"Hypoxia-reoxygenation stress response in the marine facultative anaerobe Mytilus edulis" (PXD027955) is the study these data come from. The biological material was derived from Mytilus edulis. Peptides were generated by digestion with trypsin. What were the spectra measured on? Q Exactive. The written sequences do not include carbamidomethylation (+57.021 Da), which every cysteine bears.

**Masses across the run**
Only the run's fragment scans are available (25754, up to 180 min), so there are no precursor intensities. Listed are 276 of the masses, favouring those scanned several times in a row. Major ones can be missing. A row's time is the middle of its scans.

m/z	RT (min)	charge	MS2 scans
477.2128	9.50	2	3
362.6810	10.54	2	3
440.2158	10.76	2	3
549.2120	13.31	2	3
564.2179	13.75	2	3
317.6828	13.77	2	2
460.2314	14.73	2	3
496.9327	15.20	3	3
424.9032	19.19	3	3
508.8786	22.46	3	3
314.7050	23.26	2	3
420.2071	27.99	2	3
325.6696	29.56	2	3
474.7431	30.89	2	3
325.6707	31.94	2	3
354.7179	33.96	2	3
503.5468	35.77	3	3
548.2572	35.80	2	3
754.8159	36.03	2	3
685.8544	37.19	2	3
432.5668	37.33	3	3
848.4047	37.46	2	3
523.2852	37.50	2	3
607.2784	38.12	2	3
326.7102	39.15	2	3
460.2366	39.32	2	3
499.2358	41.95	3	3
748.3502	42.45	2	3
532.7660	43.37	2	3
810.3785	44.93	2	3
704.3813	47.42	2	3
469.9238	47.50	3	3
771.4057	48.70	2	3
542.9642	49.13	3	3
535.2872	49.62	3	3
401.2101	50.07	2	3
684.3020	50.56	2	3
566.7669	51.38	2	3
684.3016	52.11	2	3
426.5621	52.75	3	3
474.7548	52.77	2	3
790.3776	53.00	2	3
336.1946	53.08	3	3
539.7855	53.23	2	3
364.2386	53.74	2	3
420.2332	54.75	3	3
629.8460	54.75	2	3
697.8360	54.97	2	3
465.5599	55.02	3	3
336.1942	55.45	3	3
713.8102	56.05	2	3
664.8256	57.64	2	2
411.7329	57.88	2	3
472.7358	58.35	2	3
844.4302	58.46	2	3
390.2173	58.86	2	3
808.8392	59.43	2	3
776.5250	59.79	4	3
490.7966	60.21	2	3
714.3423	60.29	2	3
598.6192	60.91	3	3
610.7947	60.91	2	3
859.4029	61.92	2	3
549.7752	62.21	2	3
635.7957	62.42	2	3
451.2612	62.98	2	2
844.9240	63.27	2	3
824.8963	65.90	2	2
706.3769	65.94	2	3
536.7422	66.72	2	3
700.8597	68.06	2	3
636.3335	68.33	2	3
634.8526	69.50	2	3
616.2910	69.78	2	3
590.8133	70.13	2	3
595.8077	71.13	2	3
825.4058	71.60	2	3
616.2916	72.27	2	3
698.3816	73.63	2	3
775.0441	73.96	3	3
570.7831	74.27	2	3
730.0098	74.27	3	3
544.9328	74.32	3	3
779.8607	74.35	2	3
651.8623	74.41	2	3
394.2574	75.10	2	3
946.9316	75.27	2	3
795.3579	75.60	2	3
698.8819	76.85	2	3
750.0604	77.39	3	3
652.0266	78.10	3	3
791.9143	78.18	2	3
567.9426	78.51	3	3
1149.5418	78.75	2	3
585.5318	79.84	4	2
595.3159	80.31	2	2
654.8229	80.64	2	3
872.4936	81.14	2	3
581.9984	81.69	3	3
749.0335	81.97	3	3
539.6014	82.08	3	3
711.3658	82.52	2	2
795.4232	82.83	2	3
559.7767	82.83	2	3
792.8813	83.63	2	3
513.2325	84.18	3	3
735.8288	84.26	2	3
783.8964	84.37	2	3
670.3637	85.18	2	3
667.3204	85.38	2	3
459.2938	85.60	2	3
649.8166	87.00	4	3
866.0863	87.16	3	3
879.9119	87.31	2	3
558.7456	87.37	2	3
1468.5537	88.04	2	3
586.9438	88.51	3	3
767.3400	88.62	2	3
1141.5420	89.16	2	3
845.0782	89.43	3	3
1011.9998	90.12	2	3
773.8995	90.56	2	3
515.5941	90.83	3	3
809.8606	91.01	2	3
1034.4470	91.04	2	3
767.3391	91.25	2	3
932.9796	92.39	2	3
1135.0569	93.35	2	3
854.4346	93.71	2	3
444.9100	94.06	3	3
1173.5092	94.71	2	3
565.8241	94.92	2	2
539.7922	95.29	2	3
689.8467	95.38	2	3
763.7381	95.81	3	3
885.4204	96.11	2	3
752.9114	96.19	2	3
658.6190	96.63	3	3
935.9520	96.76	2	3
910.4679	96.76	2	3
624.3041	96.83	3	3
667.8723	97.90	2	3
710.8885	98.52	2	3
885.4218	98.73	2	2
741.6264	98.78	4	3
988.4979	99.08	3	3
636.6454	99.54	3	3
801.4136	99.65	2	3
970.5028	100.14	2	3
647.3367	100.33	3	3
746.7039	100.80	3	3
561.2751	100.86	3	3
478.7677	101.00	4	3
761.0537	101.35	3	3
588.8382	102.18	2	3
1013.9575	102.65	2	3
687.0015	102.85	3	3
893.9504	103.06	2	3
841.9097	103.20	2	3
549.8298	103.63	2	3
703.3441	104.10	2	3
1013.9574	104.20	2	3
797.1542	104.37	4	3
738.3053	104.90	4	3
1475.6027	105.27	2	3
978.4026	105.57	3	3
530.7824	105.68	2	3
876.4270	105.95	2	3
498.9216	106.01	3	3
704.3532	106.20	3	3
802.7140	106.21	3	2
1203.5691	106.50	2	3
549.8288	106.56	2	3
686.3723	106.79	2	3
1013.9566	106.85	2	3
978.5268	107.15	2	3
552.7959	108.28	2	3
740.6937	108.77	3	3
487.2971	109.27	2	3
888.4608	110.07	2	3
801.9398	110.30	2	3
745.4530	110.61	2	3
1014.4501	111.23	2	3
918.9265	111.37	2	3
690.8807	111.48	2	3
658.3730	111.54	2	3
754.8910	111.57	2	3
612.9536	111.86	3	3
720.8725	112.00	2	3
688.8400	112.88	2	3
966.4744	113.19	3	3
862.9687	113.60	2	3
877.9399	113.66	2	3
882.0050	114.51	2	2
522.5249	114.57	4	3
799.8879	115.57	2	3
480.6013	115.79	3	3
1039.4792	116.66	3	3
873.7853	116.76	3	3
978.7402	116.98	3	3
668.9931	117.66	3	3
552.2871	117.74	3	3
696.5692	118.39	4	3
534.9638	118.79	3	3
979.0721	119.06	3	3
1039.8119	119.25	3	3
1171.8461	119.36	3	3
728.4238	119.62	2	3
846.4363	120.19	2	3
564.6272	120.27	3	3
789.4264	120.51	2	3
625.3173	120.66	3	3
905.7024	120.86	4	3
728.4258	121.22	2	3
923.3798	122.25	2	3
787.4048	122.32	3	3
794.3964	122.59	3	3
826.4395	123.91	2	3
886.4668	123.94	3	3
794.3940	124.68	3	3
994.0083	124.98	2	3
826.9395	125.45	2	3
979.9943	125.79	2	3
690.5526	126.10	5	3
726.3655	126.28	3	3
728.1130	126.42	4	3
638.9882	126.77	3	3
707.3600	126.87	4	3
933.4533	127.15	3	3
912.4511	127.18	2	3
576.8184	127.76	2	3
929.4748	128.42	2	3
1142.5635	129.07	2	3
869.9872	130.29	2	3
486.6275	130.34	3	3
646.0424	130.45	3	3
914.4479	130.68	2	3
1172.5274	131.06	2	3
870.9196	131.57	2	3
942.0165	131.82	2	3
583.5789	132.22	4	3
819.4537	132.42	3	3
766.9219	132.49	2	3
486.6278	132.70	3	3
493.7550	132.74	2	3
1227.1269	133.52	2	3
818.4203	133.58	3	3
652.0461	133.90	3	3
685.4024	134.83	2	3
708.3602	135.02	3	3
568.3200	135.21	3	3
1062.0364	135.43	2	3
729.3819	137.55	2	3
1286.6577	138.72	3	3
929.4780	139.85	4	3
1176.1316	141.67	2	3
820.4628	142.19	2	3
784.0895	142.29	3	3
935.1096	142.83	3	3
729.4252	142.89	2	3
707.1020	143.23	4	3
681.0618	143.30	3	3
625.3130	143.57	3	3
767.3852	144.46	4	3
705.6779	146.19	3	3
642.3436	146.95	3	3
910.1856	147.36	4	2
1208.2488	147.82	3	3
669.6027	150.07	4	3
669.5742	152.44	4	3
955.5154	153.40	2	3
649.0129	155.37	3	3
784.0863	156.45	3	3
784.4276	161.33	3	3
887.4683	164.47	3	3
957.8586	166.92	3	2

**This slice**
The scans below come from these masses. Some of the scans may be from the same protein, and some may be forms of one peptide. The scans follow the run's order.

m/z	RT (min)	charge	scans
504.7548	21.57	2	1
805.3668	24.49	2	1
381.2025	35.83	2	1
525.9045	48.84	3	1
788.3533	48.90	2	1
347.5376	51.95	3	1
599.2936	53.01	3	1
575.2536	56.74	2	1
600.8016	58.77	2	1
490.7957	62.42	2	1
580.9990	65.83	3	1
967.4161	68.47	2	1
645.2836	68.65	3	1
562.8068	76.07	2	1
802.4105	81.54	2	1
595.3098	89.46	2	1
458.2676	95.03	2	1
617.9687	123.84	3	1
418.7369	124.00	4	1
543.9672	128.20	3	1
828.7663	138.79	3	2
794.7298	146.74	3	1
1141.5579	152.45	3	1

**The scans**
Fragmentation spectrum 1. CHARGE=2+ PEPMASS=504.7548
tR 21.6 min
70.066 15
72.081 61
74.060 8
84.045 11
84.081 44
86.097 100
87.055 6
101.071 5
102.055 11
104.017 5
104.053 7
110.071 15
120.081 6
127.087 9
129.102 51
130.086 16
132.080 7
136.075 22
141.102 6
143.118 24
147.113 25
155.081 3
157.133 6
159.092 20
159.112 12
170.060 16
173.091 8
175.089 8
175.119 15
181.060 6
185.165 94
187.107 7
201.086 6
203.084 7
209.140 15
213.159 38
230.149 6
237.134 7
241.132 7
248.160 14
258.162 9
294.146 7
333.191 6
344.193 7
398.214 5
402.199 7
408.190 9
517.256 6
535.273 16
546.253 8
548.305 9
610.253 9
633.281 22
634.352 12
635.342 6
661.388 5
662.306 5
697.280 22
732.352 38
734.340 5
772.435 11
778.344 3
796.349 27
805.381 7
Putative peptide: LVVSSDNM(+15.99)K
Probability correct: 0.99
Alternatives: none found
Peak annotations:
* 86.097 = immonium L/I
* 185.165 = a2
* 72.081 = immonium V
* 129.102 = y1-H2O
* 84.081 = immonium K-NH3
* 213.159 = b2
* 732.352 = y7-CH4SO
* 796.349 = y7
* 147.113 = y1
* 633.281 = y6-CH4SO
* 697.280 = y6
* 130.086 = y1-NH3
* 159.112 = internal-VS-CO
* 610.253 = y5
* 408.190 = y3
* 546.253 = y5-CH4SO
* 104.053 = immonium M
* 294.146 = y2
* 344.193 = y3-CH4SO
* 187.107 = internal-VS
* 230.149 = y2-CH4SO
* 87.055 = immonium N
* 778.344 = y7-H2O

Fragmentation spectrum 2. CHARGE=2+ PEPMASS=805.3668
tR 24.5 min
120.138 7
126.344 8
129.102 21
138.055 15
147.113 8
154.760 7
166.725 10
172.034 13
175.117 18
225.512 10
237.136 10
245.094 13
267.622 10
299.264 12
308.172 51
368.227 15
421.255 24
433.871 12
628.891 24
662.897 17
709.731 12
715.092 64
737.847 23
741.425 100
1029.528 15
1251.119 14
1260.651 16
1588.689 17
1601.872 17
Putative peptide: unknown

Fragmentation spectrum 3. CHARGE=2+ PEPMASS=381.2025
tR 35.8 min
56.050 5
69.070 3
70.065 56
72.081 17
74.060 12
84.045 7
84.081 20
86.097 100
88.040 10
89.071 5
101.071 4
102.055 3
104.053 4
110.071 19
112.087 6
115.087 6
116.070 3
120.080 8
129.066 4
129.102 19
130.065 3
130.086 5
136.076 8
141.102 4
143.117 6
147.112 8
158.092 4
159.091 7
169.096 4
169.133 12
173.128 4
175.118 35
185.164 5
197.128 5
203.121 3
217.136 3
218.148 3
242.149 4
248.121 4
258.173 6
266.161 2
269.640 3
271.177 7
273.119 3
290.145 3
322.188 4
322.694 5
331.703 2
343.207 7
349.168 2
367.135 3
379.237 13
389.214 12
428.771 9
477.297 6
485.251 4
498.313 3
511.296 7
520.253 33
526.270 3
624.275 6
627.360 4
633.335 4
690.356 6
Putative peptide: AGIMVDR
Probability correct: 0.99
Alternatives: none found
Peak annotations:
* 86.097 = immonium L/I
* 175.118 = y1
* 520.253 = y4
* 72.081 = immonium V
* 389.214 = y3
* 88.040 = immonium D
* 112.087 = immonium R-NH3
* 690.356 = y6
* 104.053 = immonium M
* 242.149 = b3
* 101.071 = a2
* 129.066 = b2
* 633.335 = y5
* 158.092 = y1-NH3
* 273.119 = y2-NH3
* 290.145 = y2

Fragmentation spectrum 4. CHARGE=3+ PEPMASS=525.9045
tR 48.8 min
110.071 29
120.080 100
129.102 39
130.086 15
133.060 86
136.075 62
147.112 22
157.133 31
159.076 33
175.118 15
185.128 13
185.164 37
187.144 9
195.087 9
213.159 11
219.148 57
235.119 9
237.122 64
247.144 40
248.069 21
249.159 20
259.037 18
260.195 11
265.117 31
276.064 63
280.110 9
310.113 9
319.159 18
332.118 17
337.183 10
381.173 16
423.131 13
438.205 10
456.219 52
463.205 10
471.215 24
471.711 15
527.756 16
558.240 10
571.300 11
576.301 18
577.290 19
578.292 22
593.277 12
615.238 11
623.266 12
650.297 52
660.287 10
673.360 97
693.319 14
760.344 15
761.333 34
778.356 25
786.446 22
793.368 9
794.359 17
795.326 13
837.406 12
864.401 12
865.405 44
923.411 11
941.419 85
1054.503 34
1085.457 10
Putative peptide: DCFVIYQGHHGDK
Probability correct: 0.99
Alternatives: none found
Peak annotations:
* 120.080 = immonium F
* 941.419 = y8
* 276.064 = b2
* 136.075 = immonium Y
* 219.148 = internal-FV-CO
* 650.297 = y6
* 456.219 = y4
* 247.144 = internal-FV
* 129.102 = y1-H2O
* 185.164 = internal-VI-CO
* 1054.503 = y9
* 761.333 = y7-NH3
* 110.071 = immonium H
* 778.356 = y7
* 471.215 = y8^2
* 147.112 = y1
* 248.069 = a2
* 577.290 = y10^2
* 319.159 = y3
* 527.756 = y9^2
* 130.086 = y1-NH3
* 760.344 = y7-H2O
* 423.131 = b3
* 593.277 = y5
* 213.159 = internal-VI
* 923.411 = y8-H2O
* 438.205 = y4-H2O
* 195.087 = internal-GH
* 310.113 = internal-HGD

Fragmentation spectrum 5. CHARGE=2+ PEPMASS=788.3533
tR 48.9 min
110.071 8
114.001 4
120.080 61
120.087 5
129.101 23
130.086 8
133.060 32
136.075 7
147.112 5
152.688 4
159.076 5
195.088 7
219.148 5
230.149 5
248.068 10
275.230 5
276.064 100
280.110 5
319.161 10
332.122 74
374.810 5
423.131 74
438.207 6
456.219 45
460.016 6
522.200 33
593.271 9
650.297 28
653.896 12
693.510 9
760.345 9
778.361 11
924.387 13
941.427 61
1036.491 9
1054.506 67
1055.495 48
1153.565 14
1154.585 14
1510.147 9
Same neutral mass as scan 4, at another charge and at about the same time. Shared peaks include scan 4's y1, y3, y4, y5, y6, y7, y8 and y9.
Putative peptide: DCFVIYQGHHGDK
Probability correct: 0.99
Alternatives: none found
Peak annotations:
* 276.064 = b2
* 423.131 = b3
* 1054.506 = y9
* 941.427 = y8
* 120.080 = immonium F
* 456.219 = y4
* 522.200 = b4
* 650.297 = y6
* 129.101 = y1-H2O
* 1153.565 = y10
* 924.387 = y8-NH3
* 778.361 = y7
* 319.161 = y3
* 248.068 = a2
* 593.271 = y5
* 1036.491 = y9-H2O
* 760.345 = y7-H2O
* 110.071 = immonium H
* 130.086 = y1-NH3
* 195.088 = internal-GH
* 136.075 = immonium Y
* 438.207 = y4-H2O
* 147.112 = y1

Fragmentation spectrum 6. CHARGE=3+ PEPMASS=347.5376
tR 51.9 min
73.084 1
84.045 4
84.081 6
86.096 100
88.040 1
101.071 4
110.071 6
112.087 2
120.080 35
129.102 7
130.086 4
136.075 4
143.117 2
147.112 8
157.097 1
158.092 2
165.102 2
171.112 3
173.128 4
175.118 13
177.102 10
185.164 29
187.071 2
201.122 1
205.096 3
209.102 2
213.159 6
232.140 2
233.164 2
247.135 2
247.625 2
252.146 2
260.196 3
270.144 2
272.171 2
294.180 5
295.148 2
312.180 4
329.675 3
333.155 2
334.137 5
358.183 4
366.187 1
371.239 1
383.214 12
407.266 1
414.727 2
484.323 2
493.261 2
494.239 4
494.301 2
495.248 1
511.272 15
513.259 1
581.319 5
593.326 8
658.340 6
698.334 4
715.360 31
Putative peptide: LVIGFQAHR
Probability correct: 0.99
Alternatives: none found
Peak annotations:
* 86.096 = immonium L/I
* 120.080 = immonium F
* 715.360 = y6
* 185.164 = a2
* 511.272 = y4
* 175.118 = y1
* 383.214 = y3
* 177.102 = internal-GF-CO
* 110.071 = immonium H
* 658.340 = y5
* 213.159 = b2
* 358.183 = y6^2
* 312.180 = y2
* 101.071 = immonium Q
* 698.334 = y6-NH3
* 84.045 = immonium Q-NH3
* 171.112 = internal-IG
* 205.096 = internal-GF
* 329.675 = y5^2
* 247.625 = y4-NH3^2
* 295.148 = y2-NH3
* 143.117 = internal-IG-CO
* 158.092 = y1-NH3
* 333.155 = internal-GFQ
* 414.727 = y7^2
* 112.087 = immonium R-NH3
* 209.102 = internal-AH
* 493.261 = y4-H2O
* 366.187 = y3-NH3

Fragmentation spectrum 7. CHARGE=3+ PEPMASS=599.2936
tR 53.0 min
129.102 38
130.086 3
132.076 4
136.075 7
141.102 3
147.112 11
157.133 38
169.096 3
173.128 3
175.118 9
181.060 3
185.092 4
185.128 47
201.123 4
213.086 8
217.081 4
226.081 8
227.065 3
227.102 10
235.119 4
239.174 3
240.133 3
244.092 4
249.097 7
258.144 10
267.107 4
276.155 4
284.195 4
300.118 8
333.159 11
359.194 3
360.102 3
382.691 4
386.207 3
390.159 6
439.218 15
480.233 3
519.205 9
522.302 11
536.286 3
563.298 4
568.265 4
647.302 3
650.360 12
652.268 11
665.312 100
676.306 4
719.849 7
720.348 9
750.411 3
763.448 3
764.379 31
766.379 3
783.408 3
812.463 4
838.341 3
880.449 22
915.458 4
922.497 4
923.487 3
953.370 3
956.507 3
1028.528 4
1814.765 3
Putative peptide: QDLPDSMKPHEIQEK via the M+1 peak
Probability correct: 0.90
Alternatives: none found
Peak annotations:
* 129.102 = y1-H2O
* 880.449 = y7
* 147.112 = y1
* 258.144 = y2-H2O
* 720.348 = y12^2 M+1
* 226.081 = b2-H2O
* 719.849 = y12^2
* 276.155 = y2
* 244.092 = b2
* 130.086 = y1-NH3
* 480.233 = y12^3
* 766.379 = y6-NH3
* 227.065 = b2-NH3
* 783.408 = y6
* 386.207 = y3-H2O

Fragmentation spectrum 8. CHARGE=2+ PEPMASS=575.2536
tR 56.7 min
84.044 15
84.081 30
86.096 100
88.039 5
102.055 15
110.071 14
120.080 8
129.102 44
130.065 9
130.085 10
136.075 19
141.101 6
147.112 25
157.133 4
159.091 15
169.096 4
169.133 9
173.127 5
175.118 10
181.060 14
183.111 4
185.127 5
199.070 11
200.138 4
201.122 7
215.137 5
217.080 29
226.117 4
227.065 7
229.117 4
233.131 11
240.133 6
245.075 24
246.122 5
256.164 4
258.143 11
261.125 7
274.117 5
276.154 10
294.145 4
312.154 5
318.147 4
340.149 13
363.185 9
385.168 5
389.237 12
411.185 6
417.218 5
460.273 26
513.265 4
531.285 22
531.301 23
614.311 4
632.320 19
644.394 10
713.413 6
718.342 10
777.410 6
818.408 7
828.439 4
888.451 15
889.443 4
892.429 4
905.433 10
Putative peptide: DESWTPATDK
Probability correct: 0.99
Alternatives: none found
Peak annotations:
* 129.102 = y1-H2O
* 84.081 = immonium K-NH3
* 217.080 = a2
* 147.112 = y1
* 245.075 = b2
* 632.320 = y6
* 84.044 = immonium E-H2O
* 159.091 = immonium W
* 102.055 = immonium E
* 905.433 = y8
* 130.085 = y1-NH3
* 363.185 = y3
* 227.065 = b2-H2O
* 88.039 = a1
* 385.168 = internal-PATD
* 513.265 = y5-H2O
* 614.311 = y6-H2O

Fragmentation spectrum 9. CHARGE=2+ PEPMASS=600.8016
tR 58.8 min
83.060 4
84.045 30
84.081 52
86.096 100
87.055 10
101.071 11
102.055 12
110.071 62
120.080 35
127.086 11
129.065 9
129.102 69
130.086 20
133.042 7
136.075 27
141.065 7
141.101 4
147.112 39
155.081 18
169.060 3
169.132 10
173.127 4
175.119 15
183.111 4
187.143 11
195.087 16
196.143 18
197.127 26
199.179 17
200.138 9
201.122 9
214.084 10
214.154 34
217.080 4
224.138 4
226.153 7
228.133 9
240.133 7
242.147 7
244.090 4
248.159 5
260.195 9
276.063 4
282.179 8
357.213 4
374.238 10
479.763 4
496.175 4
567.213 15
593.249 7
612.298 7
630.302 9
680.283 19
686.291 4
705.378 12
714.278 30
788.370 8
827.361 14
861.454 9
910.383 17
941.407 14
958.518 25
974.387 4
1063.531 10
Putative peptide: HGGEDAFINIK
Probability correct: 0.99
Alternatives: none found
Peak annotations:
* 86.096 = immonium L/I
* 129.102 = y1-H2O
* 110.071 = immonium H
* 84.081 = immonium K-NH3
* 147.112 = y1
* 120.080 = immonium F
* 84.045 = immonium E-H2O
* 714.278 = b7
* 130.086 = y1-NH3
* 195.087 = b2
* 567.213 = b6
* 827.361 = b8
* 941.407 = b9
* 102.055 = immonium E
* 374.238 = y3
* 87.055 = immonium N
* 1063.531 = y10
* 260.195 = y2
* 496.175 = b5
* 244.090 = internal-GGE
* 357.213 = y3-NH3

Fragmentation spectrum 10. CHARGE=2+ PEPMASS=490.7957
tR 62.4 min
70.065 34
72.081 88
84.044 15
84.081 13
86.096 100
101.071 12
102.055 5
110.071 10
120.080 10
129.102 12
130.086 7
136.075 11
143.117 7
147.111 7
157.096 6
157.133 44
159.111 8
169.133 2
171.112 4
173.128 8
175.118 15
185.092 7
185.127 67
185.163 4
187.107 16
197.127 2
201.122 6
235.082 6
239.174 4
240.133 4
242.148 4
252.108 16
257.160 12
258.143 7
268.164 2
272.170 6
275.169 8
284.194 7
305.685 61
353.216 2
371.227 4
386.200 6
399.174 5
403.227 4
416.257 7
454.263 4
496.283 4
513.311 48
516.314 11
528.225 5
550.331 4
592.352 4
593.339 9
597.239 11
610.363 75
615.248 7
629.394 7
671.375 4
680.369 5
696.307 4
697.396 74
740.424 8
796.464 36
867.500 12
Putative peptide: LAVSPPGLAR
Probability correct: 0.99
Alternatives: none found
Peak annotations:
* 86.096 = immonium L/I
* 72.081 = immonium V
* 610.363 = y6
* 697.396 = y7
* 185.127 = b2
* 305.685 = y6^2
* 513.311 = y5
* 157.133 = a2
* 796.464 = y8
* 70.065 = immonium P
* 187.107 = internal-VS
* 175.118 = y1
* 257.160 = y5^2
* 867.500 = y9
* 593.339 = y6-NH3
* 159.111 = internal-VS-CO
* 258.143 = internal-AVS
* 185.092 = internal-SP
* 284.194 = b3
* 143.117 = internal-AV-CO
* 416.257 = y4
* 157.096 = internal-SP-CO
* 680.369 = y7-NH3
* 242.148 = internal-GLA
* 240.133 = internal-AVS-H2O
* 171.112 = internal-AV
* 496.283 = y5-NH3
* 371.227 = b4
* 268.164 = internal-PGL
* 353.216 = b4-H2O

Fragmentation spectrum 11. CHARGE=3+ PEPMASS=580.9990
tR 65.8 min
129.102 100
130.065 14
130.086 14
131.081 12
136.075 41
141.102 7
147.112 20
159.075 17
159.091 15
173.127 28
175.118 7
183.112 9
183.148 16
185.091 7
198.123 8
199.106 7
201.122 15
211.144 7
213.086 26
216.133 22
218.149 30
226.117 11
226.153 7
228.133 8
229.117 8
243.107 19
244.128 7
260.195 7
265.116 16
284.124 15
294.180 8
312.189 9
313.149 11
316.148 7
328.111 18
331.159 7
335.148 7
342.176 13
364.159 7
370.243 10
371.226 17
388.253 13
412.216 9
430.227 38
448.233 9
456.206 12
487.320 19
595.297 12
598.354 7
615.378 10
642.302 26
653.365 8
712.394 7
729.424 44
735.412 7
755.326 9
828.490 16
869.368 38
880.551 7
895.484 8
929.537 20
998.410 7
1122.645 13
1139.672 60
Putative peptide: ASLDSKPITVNQVQLK
Probability correct: 0.99
Alternatives: none found
Peak annotations:
* 129.102 = y1-H2O
* 1139.672 = y10
* 729.424 = y6
* 929.537 = y8
* 147.112 = y1
* 487.320 = y4
* 371.226 = y3-NH3
* 159.075 = b2
* 828.490 = y7
* 130.086 = y1-NH3
* 388.253 = y3
* 342.176 = internal-VNQ
* 1122.645 = y10-NH3
* 456.206 = b5-H2O
* 131.081 = a2
* 313.149 = internal-DSK-H2O
* 615.378 = y5
* 370.243 = y3-H2O
* 312.189 = internal-PIT
* 294.180 = internal-PIT-H2O
* 895.484 = b9-H2O
* 598.354 = y5-NH3
* 712.394 = y6-NH3
* 260.195 = y2
* 735.412 = y13^2
* 331.159 = internal-DSK
* 316.148 = internal-SLD

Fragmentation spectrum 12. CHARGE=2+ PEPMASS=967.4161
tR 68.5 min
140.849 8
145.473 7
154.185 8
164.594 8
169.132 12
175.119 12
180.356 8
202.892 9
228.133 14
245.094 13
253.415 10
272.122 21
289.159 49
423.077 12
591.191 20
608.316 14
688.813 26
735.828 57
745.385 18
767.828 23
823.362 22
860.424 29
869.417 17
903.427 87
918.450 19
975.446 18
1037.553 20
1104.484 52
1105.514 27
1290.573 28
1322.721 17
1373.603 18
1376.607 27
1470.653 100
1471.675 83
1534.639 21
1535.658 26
Putative peptide: DGVQPM(+15.99)WEDDVNKDGGR
Probability correct: 0.99
Alternatives: none found
Peak annotations:
* 1470.653 = y13-CH4SO
* 735.828 = y13-CH4SO^2
* 1104.484 = y10
* 289.159 = y3
* 860.424 = y8
* 1290.573 = y11
* 767.828 = y13^2
* 823.362 = y14-NH3^2
* 272.122 = b3
* 1534.639 = y13
* 745.385 = y7
* 975.446 = y9
* 1373.603 = y12-CH4SO
* 175.119 = y1

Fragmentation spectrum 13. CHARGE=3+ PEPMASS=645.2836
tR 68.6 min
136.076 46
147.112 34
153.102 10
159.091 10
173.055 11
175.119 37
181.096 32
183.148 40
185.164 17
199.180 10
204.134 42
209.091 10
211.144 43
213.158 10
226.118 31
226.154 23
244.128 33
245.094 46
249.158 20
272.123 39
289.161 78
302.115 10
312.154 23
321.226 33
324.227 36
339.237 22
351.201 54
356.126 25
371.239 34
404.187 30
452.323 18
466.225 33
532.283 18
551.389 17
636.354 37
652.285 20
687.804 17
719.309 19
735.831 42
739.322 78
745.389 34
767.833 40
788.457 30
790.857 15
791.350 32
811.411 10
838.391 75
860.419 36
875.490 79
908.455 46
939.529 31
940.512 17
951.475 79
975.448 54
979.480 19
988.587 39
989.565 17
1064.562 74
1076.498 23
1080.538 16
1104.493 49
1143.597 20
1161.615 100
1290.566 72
Same neutral mass as scan 12, in a different charge state and at about the same time. The peaks in common include scan 12's y1, y3, y7, y8, y9, y10, y11 and y13^2.
Putative peptide: DGVQPM(+15.99)WEDDVNKDGGR
Probability correct: 0.99
Alternatives: none found
Peak annotations:
* 289.161 = y3
* 1290.566 = y11
* 975.448 = y9
* 1104.493 = y10
* 735.831 = y13-CH4SO^2
* 767.833 = y13^2
* 272.123 = b3
* 175.119 = y1
* 860.419 = y8
* 745.389 = y7
* 244.128 = a3
* 404.187 = y4
* 719.309 = y12^2
* 532.283 = y5
* 173.055 = b2
* 159.091 = immonium W

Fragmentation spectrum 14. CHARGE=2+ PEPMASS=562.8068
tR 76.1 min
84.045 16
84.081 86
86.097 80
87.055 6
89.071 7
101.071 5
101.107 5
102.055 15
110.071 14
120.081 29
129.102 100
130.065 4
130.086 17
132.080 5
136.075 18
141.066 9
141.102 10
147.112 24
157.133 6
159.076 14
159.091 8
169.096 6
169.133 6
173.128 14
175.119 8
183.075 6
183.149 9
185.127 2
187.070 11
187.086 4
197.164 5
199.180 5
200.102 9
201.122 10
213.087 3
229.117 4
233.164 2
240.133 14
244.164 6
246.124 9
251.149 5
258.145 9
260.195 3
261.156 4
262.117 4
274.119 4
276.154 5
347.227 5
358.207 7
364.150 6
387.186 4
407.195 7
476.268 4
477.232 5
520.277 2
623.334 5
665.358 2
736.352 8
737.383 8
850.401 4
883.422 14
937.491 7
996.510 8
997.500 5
Putative peptide: KLFTDLMEK
Probability correct: 0.99
Alternatives: none found
Peak annotations:
* 129.102 = y1-H2O
* 84.081 = immonium K-NH3
* 86.097 = immonium L/I
* 120.081 = immonium F
* 147.112 = y1
* 130.086 = y1-NH3
* 84.045 = immonium E-H2O
* 102.055 = immonium E
* 883.422 = y7
* 258.145 = y2-H2O
* 996.510 = y8
* 736.352 = y6
* 407.195 = y3
* 364.150 = internal-FTD
* 276.154 = y2
* 477.232 = internal-LFTD
* 101.107 = a1
* 520.277 = y4

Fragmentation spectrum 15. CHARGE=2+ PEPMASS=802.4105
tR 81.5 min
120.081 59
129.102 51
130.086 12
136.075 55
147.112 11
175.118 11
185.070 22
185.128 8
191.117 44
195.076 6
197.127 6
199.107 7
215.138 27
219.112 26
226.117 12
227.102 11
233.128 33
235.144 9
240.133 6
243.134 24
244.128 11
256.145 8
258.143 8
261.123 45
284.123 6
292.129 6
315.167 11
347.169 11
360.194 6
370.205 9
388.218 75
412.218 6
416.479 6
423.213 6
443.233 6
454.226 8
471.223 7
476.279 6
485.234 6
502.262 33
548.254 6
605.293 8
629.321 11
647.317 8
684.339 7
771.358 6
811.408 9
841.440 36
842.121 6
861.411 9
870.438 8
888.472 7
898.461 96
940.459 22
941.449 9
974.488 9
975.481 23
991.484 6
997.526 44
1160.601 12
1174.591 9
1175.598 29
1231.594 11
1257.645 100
Putative peptide: AFQPYVGPELNPGSK
Probability correct: 0.99
Alternatives: none found
Peak annotations:
* 1257.645 = y12
* 898.461 = y9
* 388.218 = y4
* 120.081 = immonium F
* 136.075 = immonium Y
* 129.102 = y1-H2O
* 261.123 = internal-PY
* 997.526 = y10
* 191.117 = a2
* 841.440 = y8
* 502.262 = y5
* 233.128 = internal-PY-CO
* 215.138 = internal-EL-CO
* 219.112 = b2
* 243.134 = internal-EL
* 226.117 = internal-QP
* 130.086 = y1-NH3
* 1160.601 = y11
* 629.321 = y12^2
* 227.102 = internal-PE
* 347.169 = b3
* 147.112 = y1
* 370.205 = y4-H2O
* 454.226 = internal-PELN
* 199.107 = internal-PE-CO
* 284.123 = internal-GPE
* 360.194 = internal-PYV
* 412.218 = y8-H2O^2
* 485.234 = y5-NH3

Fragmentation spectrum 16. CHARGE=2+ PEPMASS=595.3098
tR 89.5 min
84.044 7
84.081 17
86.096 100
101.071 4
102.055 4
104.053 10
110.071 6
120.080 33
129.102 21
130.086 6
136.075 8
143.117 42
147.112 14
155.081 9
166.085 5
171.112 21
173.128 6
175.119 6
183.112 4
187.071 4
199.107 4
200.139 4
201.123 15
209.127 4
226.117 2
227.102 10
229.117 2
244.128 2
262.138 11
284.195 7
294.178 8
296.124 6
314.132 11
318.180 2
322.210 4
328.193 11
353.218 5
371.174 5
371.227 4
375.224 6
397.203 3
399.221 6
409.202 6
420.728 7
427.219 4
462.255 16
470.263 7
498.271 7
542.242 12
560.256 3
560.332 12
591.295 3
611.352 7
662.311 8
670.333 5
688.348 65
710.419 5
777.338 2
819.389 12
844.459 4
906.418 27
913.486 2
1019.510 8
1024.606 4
Putative peptide: GLLSMPESIDK
Probability correct: 0.99
Alternatives: none found
Peak annotations:
* 86.096 = immonium L/I
* 688.348 = y6
* 143.117 = a2
* 906.418 = y8
* 171.112 = b2
* 129.102 = y1-H2O
* 84.081 = immonium K-NH3
* 462.255 = y4
* 201.123 = internal-LS
* 147.112 = y1
* 819.389 = y7
* 542.242 = internal-PESID
* 314.132 = internal-PES
* 262.138 = y2
* 227.102 = internal-PE
* 104.053 = immonium M
* 1019.510 = y9
* 284.195 = b3
* 84.044 = immonium E-H2O
* 296.124 = internal-PES-H2O
* 173.128 = internal-LS-CO
* 130.086 = y1-NH3
* 375.224 = y3
* 670.333 = y6-H2O
* 353.218 = b4-H2O
* 371.227 = b4
* 102.055 = immonium E
* 427.219 = internal-PESI
* 183.112 = internal-LS-H2O
* 199.107 = internal-PE-CO
* 591.295 = y5
* 229.117 = internal-ID
* 244.128 = y2-H2O

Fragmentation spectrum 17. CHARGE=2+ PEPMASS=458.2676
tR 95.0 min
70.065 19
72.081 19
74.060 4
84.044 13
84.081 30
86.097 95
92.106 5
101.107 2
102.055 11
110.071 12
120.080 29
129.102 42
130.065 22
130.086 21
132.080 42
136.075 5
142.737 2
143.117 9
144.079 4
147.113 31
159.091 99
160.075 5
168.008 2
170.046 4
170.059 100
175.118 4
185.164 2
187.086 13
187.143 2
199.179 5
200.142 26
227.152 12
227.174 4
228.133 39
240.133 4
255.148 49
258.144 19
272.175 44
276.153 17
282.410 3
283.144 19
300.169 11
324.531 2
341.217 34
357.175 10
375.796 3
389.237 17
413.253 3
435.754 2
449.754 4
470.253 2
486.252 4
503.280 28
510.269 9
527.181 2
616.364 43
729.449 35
Putative peptide: WLINLEK
Probability correct: 0.99
Alternatives: none found
Peak annotations:
* 159.091 = immonium W
* 86.097 = immonium L/I
* 272.175 = a2
* 616.364 = y5
* 129.102 = y1-H2O
* 228.133 = internal-IN
* 729.449 = y6
* 341.217 = internal-LIN
* 147.113 = y1
* 84.081 = immonium K-NH3
* 503.280 = y4
* 130.086 = y1-NH3
* 258.144 = y2-H2O
* 276.153 = y2
* 389.237 = y3
* 84.044 = immonium E-H2O
* 300.169 = b2
* 102.055 = immonium E
* 357.175 = internal-NLE
* 510.269 = b4-NH3
* 199.179 = internal-LI-CO
* 227.174 = internal-LI
* 449.754 = precursor-NH3^2
* 486.252 = y4-NH3
* 413.253 = b3
* 101.107 = immonium K

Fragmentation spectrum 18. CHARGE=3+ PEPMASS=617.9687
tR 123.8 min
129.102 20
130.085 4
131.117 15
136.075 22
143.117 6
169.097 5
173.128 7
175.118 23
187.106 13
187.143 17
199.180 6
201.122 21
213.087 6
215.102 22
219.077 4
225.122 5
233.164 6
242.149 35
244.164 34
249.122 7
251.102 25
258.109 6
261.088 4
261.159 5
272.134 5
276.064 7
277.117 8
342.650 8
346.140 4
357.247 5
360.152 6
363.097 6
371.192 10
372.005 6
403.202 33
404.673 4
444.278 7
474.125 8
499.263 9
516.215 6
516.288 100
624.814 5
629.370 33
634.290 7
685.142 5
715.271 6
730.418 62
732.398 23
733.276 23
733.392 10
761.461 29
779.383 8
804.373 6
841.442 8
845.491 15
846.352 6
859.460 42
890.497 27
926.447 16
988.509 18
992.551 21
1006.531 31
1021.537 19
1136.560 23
Putative peptide: LQESCDIFETIINNR
Probability correct: 0.99
Alternatives: none found
Peak annotations:
* 516.288 = y4
* 730.418 = y6
* 859.460 = y7
* 242.149 = b2
* 629.370 = y5
* 403.202 = y3
* 1006.531 = y8
* 175.118 = y1
* 733.276 = b6
* 988.509 = y8-H2O
* 926.447 = precursor^2
* 371.192 = b3
* 499.263 = y4-NH3
* 841.442 = y7-H2O
* 277.117 = internal-FE
* 276.064 = internal-CD
* 249.122 = internal-FE-CO
* 233.164 = internal-IF-CO
* 363.097 = internal-SCD
* 715.271 = b6-H2O
* 258.109 = internal-QE
* 225.122 = b2-NH3
* 272.134 = y2-NH3
* 261.159 = internal-IF

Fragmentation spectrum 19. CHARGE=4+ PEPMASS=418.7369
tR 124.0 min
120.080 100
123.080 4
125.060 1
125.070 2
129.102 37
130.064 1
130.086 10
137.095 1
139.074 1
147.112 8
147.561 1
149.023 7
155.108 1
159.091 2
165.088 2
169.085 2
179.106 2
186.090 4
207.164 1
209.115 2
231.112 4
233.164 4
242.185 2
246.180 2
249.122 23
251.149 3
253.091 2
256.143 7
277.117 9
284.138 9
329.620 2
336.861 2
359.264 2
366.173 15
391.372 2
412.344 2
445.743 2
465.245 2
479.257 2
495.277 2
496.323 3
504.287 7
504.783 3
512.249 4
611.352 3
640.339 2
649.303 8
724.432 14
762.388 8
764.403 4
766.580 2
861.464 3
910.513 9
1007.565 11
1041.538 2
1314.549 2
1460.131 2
Putative peptide: FEFLKPWLDHLVK
Probability correct: 0.99
Alternatives: none found
Peak annotations:
* 120.080 = immonium F
* 129.102 = y1-H2O
* 249.122 = a2
* 724.432 = y6
* 1007.565 = y8
* 130.086 = y1-NH3
* 284.138 = internal-PW
* 910.513 = y7
* 277.117 = b2
* 649.303 = internal-PWLDH
* 147.112 = y1
* 762.388 = internal-PWLDHL
* 256.143 = internal-PW-CO
* 504.287 = y8^2
* 512.249 = internal-PWLD
* 496.323 = y4
* 611.352 = y5
* 251.149 = internal-HL
* 359.264 = y3
* 479.257 = internal-LDHL
* 465.245 = internal-DHLV
* 246.180 = y2
* 253.091 = internal-DH
* 495.277 = y8-H2O^2
* 242.185 = internal-LK
* 159.091 = immonium W

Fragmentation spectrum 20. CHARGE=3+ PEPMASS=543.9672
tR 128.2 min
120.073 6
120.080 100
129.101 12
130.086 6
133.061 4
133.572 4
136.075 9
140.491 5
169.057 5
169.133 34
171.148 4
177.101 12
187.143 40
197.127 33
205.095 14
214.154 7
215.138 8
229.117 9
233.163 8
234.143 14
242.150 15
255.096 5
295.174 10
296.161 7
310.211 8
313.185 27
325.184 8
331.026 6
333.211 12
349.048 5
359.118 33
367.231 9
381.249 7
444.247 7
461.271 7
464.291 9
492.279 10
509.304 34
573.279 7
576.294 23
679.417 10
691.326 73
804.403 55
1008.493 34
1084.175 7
Putative peptide: QLAPVLGFLDDQVSK
Probability correct: 0.99
Alternatives: none found
Peak annotations:
* 120.080 = immonium F
* 691.326 = y6
* 804.403 = y7
* 169.133 = internal-PV-CO
* 1008.493 = y9
* 509.304 = b5
* 359.118 = internal-DDQ
* 197.127 = internal-PV
* 313.185 = b3
* 576.294 = y5
* 242.150 = b2
* 234.143 = y2
* 205.095 = internal-GF
* 333.211 = y3
* 129.101 = y1-H2O
* 177.101 = internal-GF-CO
* 295.174 = b3-H2O
* 679.417 = b7
* 492.279 = b5-NH3
* 229.117 = internal-LD
* 367.231 = internal-PVLG
* 310.211 = internal-PVL
* 214.154 = a2
* 444.247 = y4-NH3
* 461.271 = y4
* 296.161 = b3-NH3
* 381.249 = internal-LAPV
* 130.086 = y1-NH3

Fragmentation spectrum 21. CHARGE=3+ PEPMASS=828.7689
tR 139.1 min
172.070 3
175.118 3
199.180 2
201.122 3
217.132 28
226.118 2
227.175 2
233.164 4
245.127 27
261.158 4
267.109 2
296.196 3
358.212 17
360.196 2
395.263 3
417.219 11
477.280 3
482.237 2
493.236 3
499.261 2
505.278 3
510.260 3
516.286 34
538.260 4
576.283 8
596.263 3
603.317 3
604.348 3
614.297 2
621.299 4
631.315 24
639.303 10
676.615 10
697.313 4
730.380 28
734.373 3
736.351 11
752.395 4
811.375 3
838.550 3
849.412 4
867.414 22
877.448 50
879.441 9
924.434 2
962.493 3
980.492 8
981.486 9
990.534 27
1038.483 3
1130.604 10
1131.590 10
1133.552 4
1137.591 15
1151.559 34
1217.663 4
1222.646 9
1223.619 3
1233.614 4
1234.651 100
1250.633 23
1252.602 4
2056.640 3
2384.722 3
Putative peptide: GITEHTIDINGVPFLFVDVGGQR
Probability correct: 0.99
Alternatives: none found
Peak annotations:
* 1234.651 = y11
* 877.448 = y8
* 516.286 = y5
* 1151.559 = b11
* 217.132 = internal-PF-CO
* 730.380 = y7
* 245.127 = internal-PF
* 990.534 = y9
* 631.315 = y6
* 1250.633 = b12
* 867.414 = b8
* 358.212 = internal-PFL
* 1137.591 = y10
* 417.219 = y4
* 639.303 = b6
* 980.492 = b9
* 576.283 = b11^2
* 1133.552 = b11-H2O
* 849.412 = b8-H2O
* 261.158 = internal-FL
* 538.260 = b5
* 621.299 = b6-H2O
* 752.395 = b7
* 233.164 = internal-FL-CO
* 1233.614 = b12-NH3
* 734.373 = b7-H2O
* 962.493 = b9-H2O
* 175.118 = y1
* 505.278 = internal-PFLF
* 604.348 = internal-PFLFV
* 172.070 = internal-NG
* 499.261 = y5-NH3
* 360.196 = y3
* 267.109 = internal-EH

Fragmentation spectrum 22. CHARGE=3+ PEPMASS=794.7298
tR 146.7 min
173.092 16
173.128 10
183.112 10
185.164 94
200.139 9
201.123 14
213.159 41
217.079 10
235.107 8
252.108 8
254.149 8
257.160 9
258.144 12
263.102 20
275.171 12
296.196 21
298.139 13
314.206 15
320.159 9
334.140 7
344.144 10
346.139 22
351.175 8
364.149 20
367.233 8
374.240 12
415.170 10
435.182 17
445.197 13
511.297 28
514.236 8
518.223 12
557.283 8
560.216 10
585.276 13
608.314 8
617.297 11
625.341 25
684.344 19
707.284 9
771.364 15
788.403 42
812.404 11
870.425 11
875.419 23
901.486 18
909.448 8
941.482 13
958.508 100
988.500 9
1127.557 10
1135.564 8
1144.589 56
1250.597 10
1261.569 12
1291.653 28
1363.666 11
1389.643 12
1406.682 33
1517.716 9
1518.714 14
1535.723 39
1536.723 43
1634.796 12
Putative peptide: LVTAFDTVEDFWGLYNHVQK
Probability correct: 0.99
Alternatives: none found
Peak annotations:
* 958.508 = y8
* 185.164 = a2
* 1144.589 = y9
* 1536.723 = y12 M+1
* 788.403 = y6
* 213.159 = b2
* 1535.723 = y12
* 1406.682 = y11
* 1291.653 = y10
* 511.297 = y4
* 625.341 = y5
* 346.139 = internal-FDT-H2O
* 296.196 = b3-H2O
* 263.102 = internal-FD
* 364.149 = internal-FDT
* 901.486 = y7
* 173.092 = internal-TA
* 314.206 = b3
* 201.123 = internal-VT
* 1518.714 = y12-H2O M+1
* 941.482 = y8-NH3
* 1634.796 = y13
* 275.171 = y2
* 374.240 = y3
* 258.144 = y2-NH3
* 1389.643 = y11-NH3
* 173.128 = internal-VT-CO
* 183.112 = internal-VT-H2O
* 217.079 = internal-DT
* 344.144 = internal-VED
* 1127.557 = y9-NH3
* 415.170 = internal-YNH
* 1517.716 = y12-H2O
* 257.160 = y2-H2O
* 320.159 = internal-TAF
* 514.236 = internal-YNHV
* 235.107 = internal-FD-CO
* 608.314 = y5-NH3
* 351.175 = internal-NHV
* 367.233 = b4-H2O
* 252.108 = internal-NH
* 334.140 = internal-AFD

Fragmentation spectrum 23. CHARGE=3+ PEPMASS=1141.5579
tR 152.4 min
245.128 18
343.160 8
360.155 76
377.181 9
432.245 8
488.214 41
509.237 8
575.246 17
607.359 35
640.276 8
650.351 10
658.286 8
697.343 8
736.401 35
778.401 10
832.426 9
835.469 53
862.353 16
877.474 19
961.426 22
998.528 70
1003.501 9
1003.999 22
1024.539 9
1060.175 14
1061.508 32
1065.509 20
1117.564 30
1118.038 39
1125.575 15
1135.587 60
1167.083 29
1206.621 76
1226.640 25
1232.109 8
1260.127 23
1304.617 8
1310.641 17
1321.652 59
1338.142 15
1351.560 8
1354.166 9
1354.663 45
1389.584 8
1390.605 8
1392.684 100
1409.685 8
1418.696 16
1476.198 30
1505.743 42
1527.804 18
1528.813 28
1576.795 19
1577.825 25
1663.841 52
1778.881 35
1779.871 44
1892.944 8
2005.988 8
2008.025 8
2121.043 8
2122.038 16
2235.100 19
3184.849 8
Putative peptide: INPFDQ(+0.98)STGEVLDNLDSAIADAHYVESFVVR
Probability correct: 0.55
Alternatives: INPFDQSTGEVLDNLDSAIADAHYVESFVVR via the M+1 peak - 0.25; IN(+0.98)PFDQSTGEVLDNLDSAIADAHYVESFVVR - 0.05; other - 0.15
Peak annotations, assuming the first:
* 1392.684 = y12
* 1206.621 = y10
* 360.155 = internal-PFD
* 998.528 = y8
* 1135.587 = y9
* 1321.652 = y11
* 835.469 = y7
* 1663.841 = y15
* 1779.871 = y16 M+1
* 736.401 = y6
* 1778.881 = y16
* 607.359 = y5
* 1476.198 = y27^2
* 1117.564 = y20^2
* 1167.083 = y21^2
* 1260.127 = y23^2
* 961.426 = b9
* 1576.795 = y14
* 245.128 = internal-PF
* 1310.641 = y24^2
* 1418.696 = y26^2
* 2122.038 = y19 M+1
* 832.426 = y15^2
* 1003.501 = y18^2
* 1354.166 = y25^2
* 2005.988 = y18
* 343.160 = internal-LDN
* 1304.617 = y11-NH3
* 2121.043 = y19
* 1409.685 = y26-H2O^2

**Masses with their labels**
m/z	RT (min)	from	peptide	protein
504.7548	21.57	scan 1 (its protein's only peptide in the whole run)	LVVSSDNM(+15.99)K	APPL1 (A0A8S3R1U0) (rests on one peptide)
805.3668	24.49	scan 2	unlabelled	-
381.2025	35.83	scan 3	AGIMVDR	Phosphodiesterase (A0A8S3SNM4)
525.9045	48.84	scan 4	DCFVIYQGHHGDK	NADH-ubiquinone oxidoreductase 75 kDa subunit, mitochondrial (A0A8S3Q200)
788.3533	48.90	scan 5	DCFVIYQGHHGDK	NADH-ubiquinone oxidoreductase 75 kDa subunit, mitochondrial (A0A8S3Q200)
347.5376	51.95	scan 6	LVIGFQAHR	EIF4E (A0A8S3QVG6)
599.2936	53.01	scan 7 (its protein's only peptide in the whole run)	QDLPDSMKPHEIQEK via the M+1 peak	ARF6 (A0A8S3SLI6) (rests on one peptide)
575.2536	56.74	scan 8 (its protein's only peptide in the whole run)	DESWTPATDK	Uncharacterized protein (A0A8S3R5Y1) (rests on one peptide)
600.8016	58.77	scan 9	HGGEDAFINIK	Parkin coregulated gene protein homolog,Parkin coregulated gene protein (A0A8S3RZQ4)
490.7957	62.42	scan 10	LAVSPPGLAR	NADH-ubiquinone oxidoreductase 75 kDa subunit, mitochondrial (A0A8S3Q200)
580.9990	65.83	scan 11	ASLDSKPITVNQVQLK	NADH-ubiquinone oxidoreductase 75 kDa subunit, mitochondrial (A0A8S3Q200)
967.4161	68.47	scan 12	DGVQPM(+15.99)WEDDVNKDGGR	EIF4E (A0A8S3QVG6)
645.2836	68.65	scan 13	DGVQPM(+15.99)WEDDVNKDGGR	EIF4E (A0A8S3QVG6)
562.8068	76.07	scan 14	KLFTDLMEK	non-specific serine/threonine protein kinase (A0A8S3Q2D1)
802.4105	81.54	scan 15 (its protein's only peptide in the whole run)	AFQPYVGPELNPGSK	Choline dehydrogenase (A0A8S3VEU1) (rests on one peptide)
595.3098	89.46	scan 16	GLLSMPESIDK	Phosphodiesterase (A0A8S3SNM4)
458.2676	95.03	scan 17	WLINLEK	EIF4E (A0A8S3QVG6)
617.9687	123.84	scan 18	LQESCDIFETIINNR	GNA12 (A0A8S3PPU4)
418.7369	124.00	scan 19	FEFLKPWLDHLVK	Phosphodiesterase (A0A8S3SNM4)
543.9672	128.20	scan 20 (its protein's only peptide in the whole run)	QLAPVLGFLDDQVSK	Nicotinate phosphoribosyltransferase (A0A8S3SM11) (rests on one peptide)
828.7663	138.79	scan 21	GITEHTIDINGVPFLFVDVGGQR	GNA12 (A0A8S3PPU4)
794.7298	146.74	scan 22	LVTAFDTVEDFWGLYNHVQK	EIF4E (A0A8S3QVG6)
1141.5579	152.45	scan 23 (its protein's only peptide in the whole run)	INPFDQ(+0.98)STGEVLDNLDSAIADAHYVESFVVR (uncertain)	APPL1 (A0A8S3R1U0) (rests on one peptide)

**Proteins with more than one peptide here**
- Scans 1 and 23: 2 peptides of APPL1 (MEDL_15621, A0A8S3R1U0). These scans cover residues 80-110 and 150-158 of its 342 residues.
- Scans 3, 16 and 19: 3 peptides of Phosphodiesterase (MEDL_35762, A0A8S3SNM4). These scans cover residues 181-187, 398-408 and 549-561 of its 619 residues.
- Scans 4, 5, 10 and 11: 3 peptides of NADH-ubiquinone oxidoreductase 75 kDa subunit, mitochondrial (MEDL_3573, A0A8S3Q200). These scans cover residues 588-600, 633-642 and 702-717 of its 747 residues.
- Scans 6, 12, 13, 17 and 22: 4 peptides of EIF4E (MEDL_13119, A0A8S3QVG6). These scans cover residues 65-84, 99-122 and 196-204 of its 220 residues.
- Scans 18 and 21: 2 peptides of GNA12 (MEDL_1089, A0A8S3PPU4). These scans cover residues 189-211 and 249-263 of its 288 residues.